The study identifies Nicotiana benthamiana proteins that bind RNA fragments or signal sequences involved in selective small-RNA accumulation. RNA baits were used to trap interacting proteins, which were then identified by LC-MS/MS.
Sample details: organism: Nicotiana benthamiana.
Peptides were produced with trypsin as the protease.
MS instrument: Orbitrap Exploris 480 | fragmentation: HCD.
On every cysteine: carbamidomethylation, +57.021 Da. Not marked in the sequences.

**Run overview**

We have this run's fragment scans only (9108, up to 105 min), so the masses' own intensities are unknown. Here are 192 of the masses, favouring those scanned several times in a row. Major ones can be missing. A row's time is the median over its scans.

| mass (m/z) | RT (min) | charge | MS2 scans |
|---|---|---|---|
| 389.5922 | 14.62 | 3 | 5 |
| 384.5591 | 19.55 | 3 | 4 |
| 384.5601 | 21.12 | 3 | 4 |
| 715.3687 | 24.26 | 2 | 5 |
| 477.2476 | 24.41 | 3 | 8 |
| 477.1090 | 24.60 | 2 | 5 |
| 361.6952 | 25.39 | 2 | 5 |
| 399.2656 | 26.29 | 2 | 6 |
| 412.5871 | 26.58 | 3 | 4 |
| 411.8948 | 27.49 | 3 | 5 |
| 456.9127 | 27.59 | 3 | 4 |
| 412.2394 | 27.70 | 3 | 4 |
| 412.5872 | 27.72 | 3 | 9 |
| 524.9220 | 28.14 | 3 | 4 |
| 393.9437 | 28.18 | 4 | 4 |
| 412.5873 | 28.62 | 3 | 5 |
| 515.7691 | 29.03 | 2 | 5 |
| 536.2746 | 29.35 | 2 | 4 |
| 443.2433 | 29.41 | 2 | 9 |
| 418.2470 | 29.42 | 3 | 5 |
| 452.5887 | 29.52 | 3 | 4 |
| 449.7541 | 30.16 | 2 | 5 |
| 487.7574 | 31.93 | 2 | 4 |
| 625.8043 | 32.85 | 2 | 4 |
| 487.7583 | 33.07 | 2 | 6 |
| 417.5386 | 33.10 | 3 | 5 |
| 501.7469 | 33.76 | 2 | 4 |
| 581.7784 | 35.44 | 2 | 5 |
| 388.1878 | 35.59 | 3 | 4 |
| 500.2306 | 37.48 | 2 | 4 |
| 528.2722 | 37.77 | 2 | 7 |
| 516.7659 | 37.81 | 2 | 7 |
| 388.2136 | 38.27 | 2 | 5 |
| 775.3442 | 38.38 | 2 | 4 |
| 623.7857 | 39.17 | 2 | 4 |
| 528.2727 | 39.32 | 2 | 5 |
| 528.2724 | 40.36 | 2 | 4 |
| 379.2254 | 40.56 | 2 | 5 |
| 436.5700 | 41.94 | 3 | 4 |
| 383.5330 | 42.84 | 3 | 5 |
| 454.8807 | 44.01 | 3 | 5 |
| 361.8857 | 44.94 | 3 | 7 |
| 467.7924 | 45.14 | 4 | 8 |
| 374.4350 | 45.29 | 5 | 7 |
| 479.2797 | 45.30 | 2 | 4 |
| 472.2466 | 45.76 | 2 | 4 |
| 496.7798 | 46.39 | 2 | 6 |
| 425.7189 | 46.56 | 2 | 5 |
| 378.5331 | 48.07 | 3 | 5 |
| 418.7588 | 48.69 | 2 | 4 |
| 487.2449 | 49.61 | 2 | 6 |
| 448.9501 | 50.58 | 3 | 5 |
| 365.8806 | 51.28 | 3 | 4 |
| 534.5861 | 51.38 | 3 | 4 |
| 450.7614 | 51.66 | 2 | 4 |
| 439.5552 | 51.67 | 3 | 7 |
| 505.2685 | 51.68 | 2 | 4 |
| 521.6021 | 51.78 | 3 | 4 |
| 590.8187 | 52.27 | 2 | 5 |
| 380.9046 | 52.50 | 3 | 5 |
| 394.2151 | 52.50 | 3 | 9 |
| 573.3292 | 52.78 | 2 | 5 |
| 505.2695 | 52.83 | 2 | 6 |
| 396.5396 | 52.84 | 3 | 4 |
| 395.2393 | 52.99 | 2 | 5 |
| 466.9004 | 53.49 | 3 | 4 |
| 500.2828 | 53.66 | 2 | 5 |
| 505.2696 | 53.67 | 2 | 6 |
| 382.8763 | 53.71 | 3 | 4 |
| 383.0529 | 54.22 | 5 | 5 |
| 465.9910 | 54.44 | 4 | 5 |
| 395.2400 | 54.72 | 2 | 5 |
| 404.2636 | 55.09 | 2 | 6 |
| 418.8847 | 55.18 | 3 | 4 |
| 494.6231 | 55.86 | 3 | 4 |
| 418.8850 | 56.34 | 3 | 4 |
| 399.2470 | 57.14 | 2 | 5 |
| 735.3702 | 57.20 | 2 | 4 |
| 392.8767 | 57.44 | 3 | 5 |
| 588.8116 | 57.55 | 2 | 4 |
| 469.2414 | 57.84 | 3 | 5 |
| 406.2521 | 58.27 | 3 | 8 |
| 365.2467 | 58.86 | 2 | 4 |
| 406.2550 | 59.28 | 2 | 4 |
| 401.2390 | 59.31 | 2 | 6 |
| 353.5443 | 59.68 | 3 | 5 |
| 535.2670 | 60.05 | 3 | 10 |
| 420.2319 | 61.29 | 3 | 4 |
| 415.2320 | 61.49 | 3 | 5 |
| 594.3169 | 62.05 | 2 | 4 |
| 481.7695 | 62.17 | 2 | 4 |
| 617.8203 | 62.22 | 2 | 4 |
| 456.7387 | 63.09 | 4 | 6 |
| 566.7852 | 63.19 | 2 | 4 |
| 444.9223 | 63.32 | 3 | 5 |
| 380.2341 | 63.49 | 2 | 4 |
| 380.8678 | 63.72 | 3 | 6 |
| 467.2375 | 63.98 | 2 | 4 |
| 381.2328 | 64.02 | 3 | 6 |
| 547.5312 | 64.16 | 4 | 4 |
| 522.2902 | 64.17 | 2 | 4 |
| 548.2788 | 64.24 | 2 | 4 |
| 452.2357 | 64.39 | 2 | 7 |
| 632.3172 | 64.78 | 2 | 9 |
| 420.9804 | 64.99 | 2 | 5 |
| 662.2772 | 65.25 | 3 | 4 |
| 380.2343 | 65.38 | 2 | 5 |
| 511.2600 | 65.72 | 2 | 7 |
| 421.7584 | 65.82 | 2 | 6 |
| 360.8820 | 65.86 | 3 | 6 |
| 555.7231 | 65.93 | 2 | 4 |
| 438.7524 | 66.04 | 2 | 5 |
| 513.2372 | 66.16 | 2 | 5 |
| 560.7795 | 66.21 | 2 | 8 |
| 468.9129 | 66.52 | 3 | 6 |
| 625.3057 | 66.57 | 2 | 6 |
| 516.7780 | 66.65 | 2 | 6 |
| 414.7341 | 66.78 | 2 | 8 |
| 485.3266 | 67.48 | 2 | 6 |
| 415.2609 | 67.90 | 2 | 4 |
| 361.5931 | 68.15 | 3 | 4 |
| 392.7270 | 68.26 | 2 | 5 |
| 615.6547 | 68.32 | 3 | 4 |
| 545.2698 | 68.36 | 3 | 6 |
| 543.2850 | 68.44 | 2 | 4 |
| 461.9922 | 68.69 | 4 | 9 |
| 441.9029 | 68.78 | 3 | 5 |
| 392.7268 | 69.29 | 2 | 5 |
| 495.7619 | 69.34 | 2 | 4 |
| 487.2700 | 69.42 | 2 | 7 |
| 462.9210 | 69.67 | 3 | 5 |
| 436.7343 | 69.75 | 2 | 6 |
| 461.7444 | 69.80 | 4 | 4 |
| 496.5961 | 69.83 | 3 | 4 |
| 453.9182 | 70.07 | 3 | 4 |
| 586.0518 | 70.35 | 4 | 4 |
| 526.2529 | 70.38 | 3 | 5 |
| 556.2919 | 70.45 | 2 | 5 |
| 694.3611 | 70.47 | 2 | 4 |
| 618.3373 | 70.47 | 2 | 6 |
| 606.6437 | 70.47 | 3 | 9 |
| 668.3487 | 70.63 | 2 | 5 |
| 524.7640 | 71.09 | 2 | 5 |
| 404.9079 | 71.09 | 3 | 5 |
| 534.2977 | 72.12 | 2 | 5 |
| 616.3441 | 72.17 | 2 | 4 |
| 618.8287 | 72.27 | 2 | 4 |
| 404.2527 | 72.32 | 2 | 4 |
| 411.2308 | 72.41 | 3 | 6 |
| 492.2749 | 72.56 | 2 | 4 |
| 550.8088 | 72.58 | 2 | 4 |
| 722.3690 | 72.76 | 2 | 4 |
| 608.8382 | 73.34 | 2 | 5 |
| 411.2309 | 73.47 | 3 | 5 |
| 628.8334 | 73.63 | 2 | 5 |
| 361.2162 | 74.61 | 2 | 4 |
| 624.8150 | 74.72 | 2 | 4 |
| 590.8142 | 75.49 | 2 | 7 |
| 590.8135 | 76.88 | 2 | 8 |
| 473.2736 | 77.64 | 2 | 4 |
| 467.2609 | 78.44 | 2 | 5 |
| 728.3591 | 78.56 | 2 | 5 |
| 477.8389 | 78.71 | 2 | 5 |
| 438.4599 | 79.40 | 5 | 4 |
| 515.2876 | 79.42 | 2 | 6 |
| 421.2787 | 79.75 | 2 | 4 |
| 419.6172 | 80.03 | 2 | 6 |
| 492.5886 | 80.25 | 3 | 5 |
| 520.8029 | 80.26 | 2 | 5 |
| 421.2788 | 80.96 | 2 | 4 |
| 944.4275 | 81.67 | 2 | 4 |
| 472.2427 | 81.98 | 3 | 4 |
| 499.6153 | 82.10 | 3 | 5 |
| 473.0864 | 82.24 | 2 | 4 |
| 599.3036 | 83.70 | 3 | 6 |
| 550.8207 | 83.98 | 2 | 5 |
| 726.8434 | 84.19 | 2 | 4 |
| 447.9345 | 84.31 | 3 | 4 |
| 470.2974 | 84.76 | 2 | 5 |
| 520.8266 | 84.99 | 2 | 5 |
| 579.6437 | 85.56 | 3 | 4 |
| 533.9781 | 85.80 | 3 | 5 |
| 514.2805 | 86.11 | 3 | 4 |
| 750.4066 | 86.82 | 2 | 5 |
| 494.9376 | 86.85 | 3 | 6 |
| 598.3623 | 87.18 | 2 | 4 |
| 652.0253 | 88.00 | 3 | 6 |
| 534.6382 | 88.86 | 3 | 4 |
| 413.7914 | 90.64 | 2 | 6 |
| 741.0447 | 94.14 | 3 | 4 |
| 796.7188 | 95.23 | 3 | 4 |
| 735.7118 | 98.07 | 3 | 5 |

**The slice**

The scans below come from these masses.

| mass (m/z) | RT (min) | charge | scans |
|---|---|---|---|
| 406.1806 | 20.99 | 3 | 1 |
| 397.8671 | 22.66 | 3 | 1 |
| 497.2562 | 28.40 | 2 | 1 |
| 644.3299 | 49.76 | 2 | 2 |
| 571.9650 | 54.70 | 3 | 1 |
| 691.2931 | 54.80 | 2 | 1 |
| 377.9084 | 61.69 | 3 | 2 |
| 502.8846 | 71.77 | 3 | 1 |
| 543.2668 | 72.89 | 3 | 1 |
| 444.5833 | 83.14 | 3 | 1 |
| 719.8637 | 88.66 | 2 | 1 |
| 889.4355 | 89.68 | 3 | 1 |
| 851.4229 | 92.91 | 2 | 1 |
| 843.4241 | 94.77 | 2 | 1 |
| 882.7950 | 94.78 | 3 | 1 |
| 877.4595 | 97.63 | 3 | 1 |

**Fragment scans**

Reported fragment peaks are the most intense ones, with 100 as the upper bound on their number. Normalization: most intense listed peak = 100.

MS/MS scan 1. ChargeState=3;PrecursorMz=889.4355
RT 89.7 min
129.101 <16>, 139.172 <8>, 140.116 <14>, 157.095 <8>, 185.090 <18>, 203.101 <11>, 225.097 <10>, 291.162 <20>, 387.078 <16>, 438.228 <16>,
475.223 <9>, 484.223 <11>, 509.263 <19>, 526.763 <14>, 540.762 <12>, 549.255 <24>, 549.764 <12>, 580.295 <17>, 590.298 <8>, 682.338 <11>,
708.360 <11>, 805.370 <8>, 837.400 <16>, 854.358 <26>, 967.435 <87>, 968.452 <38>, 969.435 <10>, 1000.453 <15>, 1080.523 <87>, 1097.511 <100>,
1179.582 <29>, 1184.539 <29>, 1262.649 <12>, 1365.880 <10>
Peak labels: 291.162 is y3 +GSK | 438.228 is y4 +F | 509.263 is y5 +A | 580.295 is y6 +A | 708.360 is y7 +Q | 837.400 is y8 +E | 1000.453 is y9 +Y | 1097.511 is y10 +P | 549.255 is y10^2+ | 1184.539 is y11 +S | 203.101 is b2 +TT | 854.358 is b8 | 967.435 is b9 +L | 484.223 is b9^2+ | 1080.523 is b10 +I | 540.762 is b10^2+ | 1179.582 is b11 +V | 590.298 is b11^2+ | 129.101 is y1-H2O | 185.090 is b2-H2O | 475.223 is b9-H2O^2+ | 682.338 is b13-H2O^2+
Possible identities:
#1 TTNVHGDELIVTTTSPYEQAAFGSK - very strong

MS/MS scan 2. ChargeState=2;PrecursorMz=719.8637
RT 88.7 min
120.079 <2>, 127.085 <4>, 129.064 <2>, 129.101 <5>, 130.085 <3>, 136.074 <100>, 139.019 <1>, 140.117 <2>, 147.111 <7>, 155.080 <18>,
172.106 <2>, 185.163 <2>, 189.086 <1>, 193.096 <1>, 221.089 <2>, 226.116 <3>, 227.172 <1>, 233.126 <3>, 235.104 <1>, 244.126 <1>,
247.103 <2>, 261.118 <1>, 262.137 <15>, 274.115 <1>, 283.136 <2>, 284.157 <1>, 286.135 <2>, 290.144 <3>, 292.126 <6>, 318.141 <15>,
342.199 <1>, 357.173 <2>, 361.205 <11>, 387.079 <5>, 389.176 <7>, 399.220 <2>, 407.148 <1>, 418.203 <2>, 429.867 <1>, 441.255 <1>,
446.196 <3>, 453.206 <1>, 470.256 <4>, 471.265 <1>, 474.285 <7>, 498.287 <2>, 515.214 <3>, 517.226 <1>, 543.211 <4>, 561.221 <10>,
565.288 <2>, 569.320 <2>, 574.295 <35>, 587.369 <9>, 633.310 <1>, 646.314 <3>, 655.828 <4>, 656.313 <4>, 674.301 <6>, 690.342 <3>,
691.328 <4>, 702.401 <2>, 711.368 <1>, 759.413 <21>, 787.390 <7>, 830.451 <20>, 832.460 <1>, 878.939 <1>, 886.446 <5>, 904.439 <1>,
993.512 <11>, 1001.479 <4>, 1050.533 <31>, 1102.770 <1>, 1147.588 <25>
Peak labels: 147.111 is y1 +K | 262.137 is y2 +D | 361.205 is y3 +V | 474.285 is y4 +L | 587.369 is y5 +L | 702.401 is y6 +D | 759.413 is y7 +G | 830.451 is y8 +A | 993.512 is y9 +Y | 1050.533 is y10 +G | 1147.588 is y11 +P | 574.295 is y11^2+ | 655.828 is y12^2+ +Y | 129.064 is b2 +GA | 292.126 is b3 +Y | 389.176 is b4 +P | 446.196 is b5 +G | 129.101 is y1-H2O | 130.085 is y1-NH3 | 244.126 is y2-H2O | 565.288 is y11-H2O^2+ | 274.115 is b3-H2O | 418.203 is a5 | 127.085 is PG-CO internal | 155.080 is PG internal | 193.096 is GY-CO internal | 221.089 is GY internal | 227.172 is LL internal | 233.126 is YP-CO internal | 235.104 is AY internal | 261.118 is YP internal | 286.135 is GDL internal | 318.141 is YPG internal | 342.199 is DLL internal | 357.173 is AGDL internal | 399.220 is GDLL internal | 407.148 is YAGD internal | 561.221 is PGYAGD internal | 136.074 is imm Y
Possible identities:
#1 GAYPGYAGDLLVDK - very strong

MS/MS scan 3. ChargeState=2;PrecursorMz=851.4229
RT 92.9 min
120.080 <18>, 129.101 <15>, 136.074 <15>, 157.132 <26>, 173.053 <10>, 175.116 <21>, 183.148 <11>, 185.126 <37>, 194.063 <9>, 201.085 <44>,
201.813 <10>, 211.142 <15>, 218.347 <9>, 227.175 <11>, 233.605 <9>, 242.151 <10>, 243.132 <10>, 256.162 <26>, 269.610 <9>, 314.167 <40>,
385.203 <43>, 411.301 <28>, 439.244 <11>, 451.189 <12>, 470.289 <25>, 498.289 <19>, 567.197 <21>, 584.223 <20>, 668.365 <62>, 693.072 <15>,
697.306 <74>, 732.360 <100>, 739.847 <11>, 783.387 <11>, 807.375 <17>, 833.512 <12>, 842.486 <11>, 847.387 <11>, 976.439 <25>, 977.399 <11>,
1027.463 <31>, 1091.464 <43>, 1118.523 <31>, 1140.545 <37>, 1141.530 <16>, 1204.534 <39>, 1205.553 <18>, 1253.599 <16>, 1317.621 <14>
Peak labels: 175.116 is y1 +R | 451.189 is y3 +M[Oxidation]E | 732.360 is y6 +PAL | 847.387 is y7 +D | 976.439 is y8 +E | 1091.464 is y9 +D | 1204.534 is y10 +L | 1317.621 is y11 +L | 185.126 is b2 +AL | 256.162 is b3 +A | 385.203 is b4 +E | 498.289 is b5 +L | 668.365 is y6-CH4SO | 783.387 is y7-CH4SO | 1140.545 is y10-CH4SO | 807.375 is y14-NH3^2+ | 157.132 is a2 | 470.289 is a5 | 314.167 is LAE internal
Possible identities:
#1 ALAELLDEDPALM[Oxidation]ER - very strong

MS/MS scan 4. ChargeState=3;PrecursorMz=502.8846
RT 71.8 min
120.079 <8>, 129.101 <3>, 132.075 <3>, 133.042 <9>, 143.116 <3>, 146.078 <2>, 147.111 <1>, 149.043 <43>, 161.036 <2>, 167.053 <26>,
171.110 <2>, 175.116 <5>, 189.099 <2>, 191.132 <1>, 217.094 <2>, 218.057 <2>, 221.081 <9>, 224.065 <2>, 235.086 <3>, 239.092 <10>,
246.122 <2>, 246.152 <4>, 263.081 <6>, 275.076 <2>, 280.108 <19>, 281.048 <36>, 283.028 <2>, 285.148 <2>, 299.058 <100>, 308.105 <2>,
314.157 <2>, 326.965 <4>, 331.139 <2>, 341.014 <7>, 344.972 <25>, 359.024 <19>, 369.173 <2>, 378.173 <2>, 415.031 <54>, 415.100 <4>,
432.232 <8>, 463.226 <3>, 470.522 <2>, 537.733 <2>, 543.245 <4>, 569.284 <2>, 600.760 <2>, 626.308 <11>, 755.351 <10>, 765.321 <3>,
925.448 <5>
Peak labels: 175.116 is y1 +R | 246.152 is y2 +A | 432.232 is y3 +W | 569.284 is y4 +H | 285.148 is y4^2+ | 626.308 is y5 +G | 755.351 is y6 +E | 378.173 is y6^2+ | 925.448 is y8 +GL | 463.226 is y8^2+ | 543.245 is y9^2+ +C | 308.105 is b2 +CF | 369.173 is y6-H2O^2+ | 133.042 is a1 | 280.108 is a2 | 120.079 is imm F
Possible identities:
#1 CFNCGLEGHWAR - very strong

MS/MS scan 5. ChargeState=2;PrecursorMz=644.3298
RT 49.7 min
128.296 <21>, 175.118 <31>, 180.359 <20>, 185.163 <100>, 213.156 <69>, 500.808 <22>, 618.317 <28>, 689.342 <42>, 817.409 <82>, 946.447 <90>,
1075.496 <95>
Peak labels: 175.118 is y1 +R | 618.317 is y5 | 689.342 is y6 +A | 817.409 is y8 +GA | 946.447 is y9 +E | 1075.496 is y10 +E | 213.156 is b2 +VL | 185.163 is a2
Possible identities:
#1 VLEEGAATNEVR - strong

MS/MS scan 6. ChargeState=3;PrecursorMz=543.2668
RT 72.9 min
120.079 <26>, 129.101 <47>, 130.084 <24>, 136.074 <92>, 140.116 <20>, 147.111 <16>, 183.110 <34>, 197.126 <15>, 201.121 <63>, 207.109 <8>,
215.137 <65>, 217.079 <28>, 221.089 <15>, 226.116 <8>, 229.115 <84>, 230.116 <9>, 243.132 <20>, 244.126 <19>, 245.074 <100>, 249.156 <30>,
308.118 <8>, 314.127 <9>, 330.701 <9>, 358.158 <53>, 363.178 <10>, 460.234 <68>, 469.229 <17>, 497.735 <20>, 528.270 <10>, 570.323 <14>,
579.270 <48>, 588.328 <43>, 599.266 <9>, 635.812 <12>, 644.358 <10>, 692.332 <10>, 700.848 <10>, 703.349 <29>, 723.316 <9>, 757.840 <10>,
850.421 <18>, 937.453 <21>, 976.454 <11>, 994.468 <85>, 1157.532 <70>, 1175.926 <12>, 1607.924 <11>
Peak labels: 147.111 is y1 +K | 460.234 is y4 +PSE | 588.328 is y5 +K | 703.349 is y6 +D | 850.421 is y7 +F | 937.453 is y8 +S | 469.229 is y8^2+ | 994.468 is y9 +G | 497.735 is y9^2+ | 1157.532 is y10 +Y | 579.270 is y10^2+ | 635.812 is y11^2+ +I | 757.840 is y13^2+ +DE | 229.115 is b2 +LD | 358.158 is b3 +E | 129.101 is y1-H2O | 130.084 is y1-NH3 | 570.323 is y5-H2O | 976.454 is y9-H2O | 201.121 is a2 | 215.137 is EI-CO internal | 217.079 is SE internal | 221.089 is YG internal | 243.132 is EI internal | 244.126 is DK internal | 245.074 is DE internal | 308.118 is YGS internal | 120.079 is imm F | 136.074 is imm Y | 230.116 is b2 13C
Possible identities:
#1 LDEIYGSFDKPSEK - very strong

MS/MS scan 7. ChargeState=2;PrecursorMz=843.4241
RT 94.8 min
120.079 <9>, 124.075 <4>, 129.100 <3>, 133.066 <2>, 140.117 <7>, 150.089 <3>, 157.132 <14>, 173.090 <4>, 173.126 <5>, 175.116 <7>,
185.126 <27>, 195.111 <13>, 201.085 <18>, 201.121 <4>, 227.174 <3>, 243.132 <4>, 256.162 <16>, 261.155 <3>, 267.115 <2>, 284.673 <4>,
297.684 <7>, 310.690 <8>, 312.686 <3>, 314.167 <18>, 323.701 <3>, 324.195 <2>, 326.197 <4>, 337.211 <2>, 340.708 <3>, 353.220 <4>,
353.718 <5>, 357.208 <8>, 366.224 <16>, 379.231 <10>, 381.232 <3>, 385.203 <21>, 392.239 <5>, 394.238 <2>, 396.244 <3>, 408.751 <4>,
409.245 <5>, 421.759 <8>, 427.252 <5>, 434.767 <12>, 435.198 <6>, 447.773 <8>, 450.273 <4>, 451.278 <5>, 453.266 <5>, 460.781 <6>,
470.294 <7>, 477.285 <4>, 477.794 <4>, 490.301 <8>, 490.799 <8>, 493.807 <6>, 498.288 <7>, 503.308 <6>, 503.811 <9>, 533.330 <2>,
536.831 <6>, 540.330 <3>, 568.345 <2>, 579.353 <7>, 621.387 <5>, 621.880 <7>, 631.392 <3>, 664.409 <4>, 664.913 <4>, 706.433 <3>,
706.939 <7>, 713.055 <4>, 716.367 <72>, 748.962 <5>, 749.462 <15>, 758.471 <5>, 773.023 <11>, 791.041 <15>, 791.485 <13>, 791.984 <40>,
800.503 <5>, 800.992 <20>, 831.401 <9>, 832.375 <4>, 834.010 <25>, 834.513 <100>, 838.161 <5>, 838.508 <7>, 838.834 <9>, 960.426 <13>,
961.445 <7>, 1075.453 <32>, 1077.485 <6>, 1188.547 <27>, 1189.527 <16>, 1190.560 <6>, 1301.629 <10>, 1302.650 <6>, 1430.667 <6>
Relative to scan 3, the neutral mass is about 16.00 Da lighter. Recurring here: that scan's b2, b3, b4, b5 and y1. Moved by the same mass: that scan's y3 to 435.198, y6 to 716.367, y7 to 831.401, y8 to 960.426, y9 to 1075.453.
Peak labels: 175.116 is y1 +R | 435.198 is y3 +ME | 716.367 is y6 +PAL | 831.401 is y7 +D | 960.426 is y8 +E | 1075.453 is y9 +D | 1188.547 is y10 +L | 1301.629 is y11 +L | 1430.667 is y12 +E | 185.126 is b2 +AL | 256.162 is b3 +A | 385.203 is b4 +E | 498.288 is b5 +L | 157.132 is a2 | 357.208 is a4 | 470.294 is a5 | 314.167 is LAE internal | 427.252 is LAEL internal
Possible identities:
#1 ALAELLDEDPALMER - very strong

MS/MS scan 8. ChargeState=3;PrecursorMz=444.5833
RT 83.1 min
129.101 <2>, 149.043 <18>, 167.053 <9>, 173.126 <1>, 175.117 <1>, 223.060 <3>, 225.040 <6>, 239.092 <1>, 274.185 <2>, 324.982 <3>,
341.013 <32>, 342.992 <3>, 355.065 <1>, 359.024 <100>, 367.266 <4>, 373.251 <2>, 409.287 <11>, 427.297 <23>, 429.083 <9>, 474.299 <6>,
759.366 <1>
Peak labels: 175.117 is y1 +R | 274.185 is y2 +V | 373.251 is y3 +V | 474.299 is y4 +T | 759.366 is b7
Possible identities:
#1 KVDMLDGVTVVR - strong

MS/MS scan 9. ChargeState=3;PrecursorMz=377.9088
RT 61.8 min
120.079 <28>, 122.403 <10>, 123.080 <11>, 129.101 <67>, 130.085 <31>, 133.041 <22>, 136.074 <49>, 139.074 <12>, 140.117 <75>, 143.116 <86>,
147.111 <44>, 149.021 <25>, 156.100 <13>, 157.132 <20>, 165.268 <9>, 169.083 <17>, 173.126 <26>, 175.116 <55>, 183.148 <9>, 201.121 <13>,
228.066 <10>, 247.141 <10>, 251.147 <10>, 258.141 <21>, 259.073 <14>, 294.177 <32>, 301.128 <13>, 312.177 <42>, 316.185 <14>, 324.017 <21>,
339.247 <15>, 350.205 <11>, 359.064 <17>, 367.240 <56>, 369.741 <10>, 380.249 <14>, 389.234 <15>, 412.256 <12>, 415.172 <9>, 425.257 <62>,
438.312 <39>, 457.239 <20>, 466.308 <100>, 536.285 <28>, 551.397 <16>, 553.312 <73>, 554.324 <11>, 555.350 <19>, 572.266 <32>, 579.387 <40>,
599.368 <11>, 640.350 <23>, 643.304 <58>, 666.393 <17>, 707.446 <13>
Peak labels: 175.116 is y1 +R | 312.177 is y2 +H | 425.257 is y3 +L | 553.312 is y4 +Q | 666.393 is y5 +L | 367.240 is b3 +RPL | 466.308 is b4 +V | 579.387 is b5 +L | 707.446 is b6 +Q | 536.285 is y4-NH3 | 339.247 is a3 | 438.312 is a4 | 551.397 is a5
Possible identities:
#1 RPLVLQLHR - very strong

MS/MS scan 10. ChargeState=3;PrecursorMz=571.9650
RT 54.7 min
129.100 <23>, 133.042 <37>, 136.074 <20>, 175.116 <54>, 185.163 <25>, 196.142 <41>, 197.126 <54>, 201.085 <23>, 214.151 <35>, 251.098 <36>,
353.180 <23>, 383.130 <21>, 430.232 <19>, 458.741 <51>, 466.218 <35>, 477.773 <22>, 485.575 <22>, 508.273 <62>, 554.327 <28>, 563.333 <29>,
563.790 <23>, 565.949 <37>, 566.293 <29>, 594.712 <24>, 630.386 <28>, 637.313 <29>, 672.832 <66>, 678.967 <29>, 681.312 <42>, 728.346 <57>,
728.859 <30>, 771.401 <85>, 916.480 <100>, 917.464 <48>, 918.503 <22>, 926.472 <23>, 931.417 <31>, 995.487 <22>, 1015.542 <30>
Peak labels: 175.116 is y1 +R | 630.386 is y5 | 430.232 is y8^2+ +GGD | 916.480 is y9 +G | 458.741 is y9^2+ | 1015.542 is y10 +V | 508.273 is y10^2+ | 637.313 is y12^2+ +EE | 672.832 is y13^2+ +A | 563.790 is y11-H2O^2+ | 728.346 is y14-NH3^2+ | 353.180 is b3-NH3 | 681.312 is b6-H2O | 214.151 is a2 | 565.949 is prec-H2O^3+ | 201.085 is AE internal
Possible identities:
#1 QLQAEEVGGGDKEVVR - strong

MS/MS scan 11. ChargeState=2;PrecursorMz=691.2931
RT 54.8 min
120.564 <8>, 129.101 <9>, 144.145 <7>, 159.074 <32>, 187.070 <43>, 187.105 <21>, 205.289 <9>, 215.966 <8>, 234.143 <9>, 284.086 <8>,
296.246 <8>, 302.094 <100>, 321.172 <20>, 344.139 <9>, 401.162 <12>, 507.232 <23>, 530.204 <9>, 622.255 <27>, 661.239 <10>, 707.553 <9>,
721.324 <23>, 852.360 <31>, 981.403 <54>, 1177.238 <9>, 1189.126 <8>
Peak labels: 234.143 is y2 +SK | 321.172 is y3 +S | 507.232 is y5 +AD | 622.255 is y6 +D | 721.324 is y7 +V | 852.360 is y8 +M | 981.403 is y9 +E | 187.070 is b2 +DA | 302.094 is b3 +D | 401.162 is b4 +V | 530.204 is b5 +E | 661.239 is b6 +M | 129.101 is y1-H2O | 284.086 is b3-H2O | 159.074 is a2 | 344.139 is DVE internal
Possible identities:
#1 DADVEMVDADSSK - very strong

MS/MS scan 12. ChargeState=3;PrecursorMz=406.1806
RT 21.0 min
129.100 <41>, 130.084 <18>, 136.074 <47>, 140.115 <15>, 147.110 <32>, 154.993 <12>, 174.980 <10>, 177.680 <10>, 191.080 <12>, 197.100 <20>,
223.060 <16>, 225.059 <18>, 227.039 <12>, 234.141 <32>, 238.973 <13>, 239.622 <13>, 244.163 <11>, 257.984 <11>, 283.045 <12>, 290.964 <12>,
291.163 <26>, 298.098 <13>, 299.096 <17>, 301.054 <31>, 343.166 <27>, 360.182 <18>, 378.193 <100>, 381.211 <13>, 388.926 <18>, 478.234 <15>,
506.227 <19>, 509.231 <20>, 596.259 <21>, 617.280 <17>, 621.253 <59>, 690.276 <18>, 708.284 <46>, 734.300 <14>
Peak labels: 147.110 is y1 +K | 234.141 is y2 +S | 291.163 is y3 +G | 378.193 is y4 +S | 509.231 is y5 +M | 596.259 is y6 +S | 343.166 is b3 +GRE | 506.227 is b4 +Y | 621.253 is b5 +D | 708.284 is b6 +S | 129.100 is y1-H2O | 130.084 is y1-NH3 | 360.182 is y4-H2O | 197.100 is b2-NH3 | 690.276 is b6-H2O | 478.234 is a4 | 136.074 is imm Y
Possible identities:
#1 GREYDSMSGSK - very strong

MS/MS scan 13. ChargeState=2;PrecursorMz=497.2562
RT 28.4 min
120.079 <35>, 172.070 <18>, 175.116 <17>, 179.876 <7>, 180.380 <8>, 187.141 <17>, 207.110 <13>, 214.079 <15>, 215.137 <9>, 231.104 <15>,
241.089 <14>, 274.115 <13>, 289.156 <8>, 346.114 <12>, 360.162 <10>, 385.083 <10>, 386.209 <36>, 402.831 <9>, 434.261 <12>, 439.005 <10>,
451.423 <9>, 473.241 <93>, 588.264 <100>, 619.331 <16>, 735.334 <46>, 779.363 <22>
Peak labels: none made
Possible identities: no peptide assigned

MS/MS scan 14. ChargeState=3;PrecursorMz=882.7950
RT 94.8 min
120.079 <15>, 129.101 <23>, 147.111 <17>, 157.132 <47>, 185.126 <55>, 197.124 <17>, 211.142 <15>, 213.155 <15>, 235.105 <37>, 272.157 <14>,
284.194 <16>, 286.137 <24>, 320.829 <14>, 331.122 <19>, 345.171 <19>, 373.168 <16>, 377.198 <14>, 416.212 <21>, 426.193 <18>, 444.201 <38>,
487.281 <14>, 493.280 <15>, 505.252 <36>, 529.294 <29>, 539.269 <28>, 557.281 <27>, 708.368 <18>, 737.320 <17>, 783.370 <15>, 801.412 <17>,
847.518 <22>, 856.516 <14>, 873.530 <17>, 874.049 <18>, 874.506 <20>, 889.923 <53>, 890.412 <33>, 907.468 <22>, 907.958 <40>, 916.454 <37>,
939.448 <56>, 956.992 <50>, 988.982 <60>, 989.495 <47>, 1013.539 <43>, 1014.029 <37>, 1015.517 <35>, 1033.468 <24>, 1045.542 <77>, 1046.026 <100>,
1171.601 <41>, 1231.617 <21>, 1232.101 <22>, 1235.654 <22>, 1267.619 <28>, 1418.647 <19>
Peak labels: 147.111 is y1 +K | 377.198 is y3 +TE | 505.252 is y5 +GA | 1033.468 is y10 | 708.368 is y13^2+ +ILR | 889.923 is y16^2+ +SM[Oxidation]E | 939.448 is y17^2+ +V | 988.982 is y18^2+ +V | 1045.542 is y19^2+ +I | 185.126 is b2 +IA | 272.157 is b3 +S | 444.201 is b5 +DG | 557.281 is b6 +I | 1231.617 is b12 | 1014.029 is b19^2+ | 129.101 is y1-H2O | 956.992 is y18-CH4SO^2+ | 426.193 is b5-H2O | 539.269 is b6-H2O | 157.132 is a2 | 529.294 is a6 | 284.194 is GII internal | 286.137 is DGI internal | 331.122 is ASDG internal | 373.168 is SDGI internal
Possible identities:
#1 IASDGIIVVSM[Oxidation]EILRPQSTDGATEK - strong

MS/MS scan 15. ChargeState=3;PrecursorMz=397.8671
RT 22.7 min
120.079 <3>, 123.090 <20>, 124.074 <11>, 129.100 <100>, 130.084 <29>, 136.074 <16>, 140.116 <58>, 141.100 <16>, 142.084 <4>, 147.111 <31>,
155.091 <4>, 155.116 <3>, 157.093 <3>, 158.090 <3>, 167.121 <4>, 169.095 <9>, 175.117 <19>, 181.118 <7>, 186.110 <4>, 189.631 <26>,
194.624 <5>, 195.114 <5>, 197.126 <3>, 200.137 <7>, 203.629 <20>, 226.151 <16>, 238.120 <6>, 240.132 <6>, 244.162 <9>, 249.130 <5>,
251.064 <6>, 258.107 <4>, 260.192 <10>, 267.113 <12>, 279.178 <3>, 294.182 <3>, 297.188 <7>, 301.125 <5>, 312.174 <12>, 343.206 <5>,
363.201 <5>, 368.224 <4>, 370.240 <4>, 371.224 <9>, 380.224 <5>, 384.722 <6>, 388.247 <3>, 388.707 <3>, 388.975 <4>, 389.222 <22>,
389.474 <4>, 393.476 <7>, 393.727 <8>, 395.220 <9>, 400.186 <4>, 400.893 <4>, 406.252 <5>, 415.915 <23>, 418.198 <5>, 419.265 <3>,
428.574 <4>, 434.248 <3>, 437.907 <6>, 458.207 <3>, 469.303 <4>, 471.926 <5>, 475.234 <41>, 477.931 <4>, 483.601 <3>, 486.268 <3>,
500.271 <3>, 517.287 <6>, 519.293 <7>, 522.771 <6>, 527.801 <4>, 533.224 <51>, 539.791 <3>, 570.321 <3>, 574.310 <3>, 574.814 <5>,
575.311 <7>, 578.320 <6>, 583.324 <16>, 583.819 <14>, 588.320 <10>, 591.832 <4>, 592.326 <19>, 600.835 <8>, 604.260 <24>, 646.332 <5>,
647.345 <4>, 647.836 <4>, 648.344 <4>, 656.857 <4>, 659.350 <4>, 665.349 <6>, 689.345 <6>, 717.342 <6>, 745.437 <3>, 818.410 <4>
Peak labels: 175.117 is y1 +R | 312.174 is y2 +H | 475.234 is y3 +Y | 238.120 is y3^2+ | 588.320 is y4 +L | 659.350 is y5 +A | 418.198 is b4 | 533.224 is b5 +D | 267.113 is b5^2+ | 604.260 is b6 +A | 717.342 is b7 +L | 158.090 is y1-NH3 | 458.207 is y3-NH3 | 400.186 is b4-H2O | 258.107 is b5-H2O^2+ | 689.345 is a7 | 136.074 is imm Y
Possible identities:
#1 RSSSDALYHR - very strong

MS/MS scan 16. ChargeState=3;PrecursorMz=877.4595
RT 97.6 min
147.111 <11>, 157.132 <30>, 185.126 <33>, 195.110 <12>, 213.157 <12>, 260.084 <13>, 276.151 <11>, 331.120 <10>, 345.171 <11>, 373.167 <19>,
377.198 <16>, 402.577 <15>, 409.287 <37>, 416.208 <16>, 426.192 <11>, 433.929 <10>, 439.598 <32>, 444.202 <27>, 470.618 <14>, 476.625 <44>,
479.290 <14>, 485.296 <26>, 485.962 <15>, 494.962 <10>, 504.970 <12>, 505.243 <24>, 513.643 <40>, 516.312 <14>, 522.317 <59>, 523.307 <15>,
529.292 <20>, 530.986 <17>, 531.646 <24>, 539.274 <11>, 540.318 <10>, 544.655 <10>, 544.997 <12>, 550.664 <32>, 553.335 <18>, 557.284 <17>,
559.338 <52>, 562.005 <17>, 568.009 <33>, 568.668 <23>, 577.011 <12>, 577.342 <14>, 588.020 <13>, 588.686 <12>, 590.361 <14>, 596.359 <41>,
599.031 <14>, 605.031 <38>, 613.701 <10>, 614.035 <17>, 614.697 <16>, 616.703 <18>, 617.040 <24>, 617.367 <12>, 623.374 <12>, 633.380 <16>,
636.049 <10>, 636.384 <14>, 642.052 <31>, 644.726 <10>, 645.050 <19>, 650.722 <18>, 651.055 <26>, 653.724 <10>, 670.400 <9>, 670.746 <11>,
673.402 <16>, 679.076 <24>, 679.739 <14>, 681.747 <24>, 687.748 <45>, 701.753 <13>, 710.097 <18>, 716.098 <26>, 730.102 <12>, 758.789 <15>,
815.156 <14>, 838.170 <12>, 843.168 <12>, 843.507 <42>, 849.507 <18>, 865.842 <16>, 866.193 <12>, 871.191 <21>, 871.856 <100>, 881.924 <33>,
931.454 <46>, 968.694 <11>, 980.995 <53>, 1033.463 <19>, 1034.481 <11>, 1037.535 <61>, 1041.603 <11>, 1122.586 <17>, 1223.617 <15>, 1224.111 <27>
Against scan 14, the neutral mass is about 16.01 Da lighter. Recurring here: scan 14's b2, b5, b6, y1, y3 and y10. Shifted by that mass, divided by the ion's charge: that scan's y16^2+ to 881.924, y17^2+ to 931.454, y18^2+ to 980.995, y19^2+ to 1037.535.
Peak labels: 147.111 is y1 +K | 276.151 is y2 +E | 377.198 is y3 +T | 1033.463 is y10 | 881.924 is y16^2+ | 931.454 is y17^2+ +V | 980.995 is y18^2+ +V | 1037.535 is y19^2+ +I | 1122.586 is y21^2+ +GI | 1223.617 is y23^2+ +SD | 185.126 is b2 +IA | 444.202 is b5 +SDG | 557.284 is b6 +I | 426.192 is b5-H2O | 539.274 is b6-H2O | 157.132 is a2 | 416.208 is a5 | 529.292 is a6 | 1224.111 is y23^2+ 13C
Possible identities:
#1 IASDGIIVVSMEILRPQSTDGATEK - strong

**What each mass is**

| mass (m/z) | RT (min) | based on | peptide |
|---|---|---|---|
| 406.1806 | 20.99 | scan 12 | GREYDSMSGSK |
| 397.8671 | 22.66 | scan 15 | RSSSDALYHR |
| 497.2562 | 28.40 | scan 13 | no label |
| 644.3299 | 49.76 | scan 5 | VLEEGAATNEVR |
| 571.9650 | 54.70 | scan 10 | QLQAEEVGGGDKEVVR |
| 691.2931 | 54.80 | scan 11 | DADVEMVDADSSK |
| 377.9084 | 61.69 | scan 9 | RPLVLQLHR |
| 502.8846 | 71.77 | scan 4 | CFNCGLEGHWAR |
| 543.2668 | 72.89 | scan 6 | LDEIYGSFDKPSEK |
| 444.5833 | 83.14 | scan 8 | KVDMLDGVTVVR |
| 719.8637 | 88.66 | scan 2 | GAYPGYAGDLLVDK |
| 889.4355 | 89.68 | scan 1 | TTNVHGDELIVTTTSPYEQAAFGSK |
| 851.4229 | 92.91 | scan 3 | ALAELLDEDPALM[Oxidation]ER |
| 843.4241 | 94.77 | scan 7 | ALAELLDEDPALMER |
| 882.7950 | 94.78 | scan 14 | IASDGIIVVSM[Oxidation]EILRPQSTDGATEK |
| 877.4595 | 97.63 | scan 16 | IASDGIIVVSMEILRPQSTDGATEK |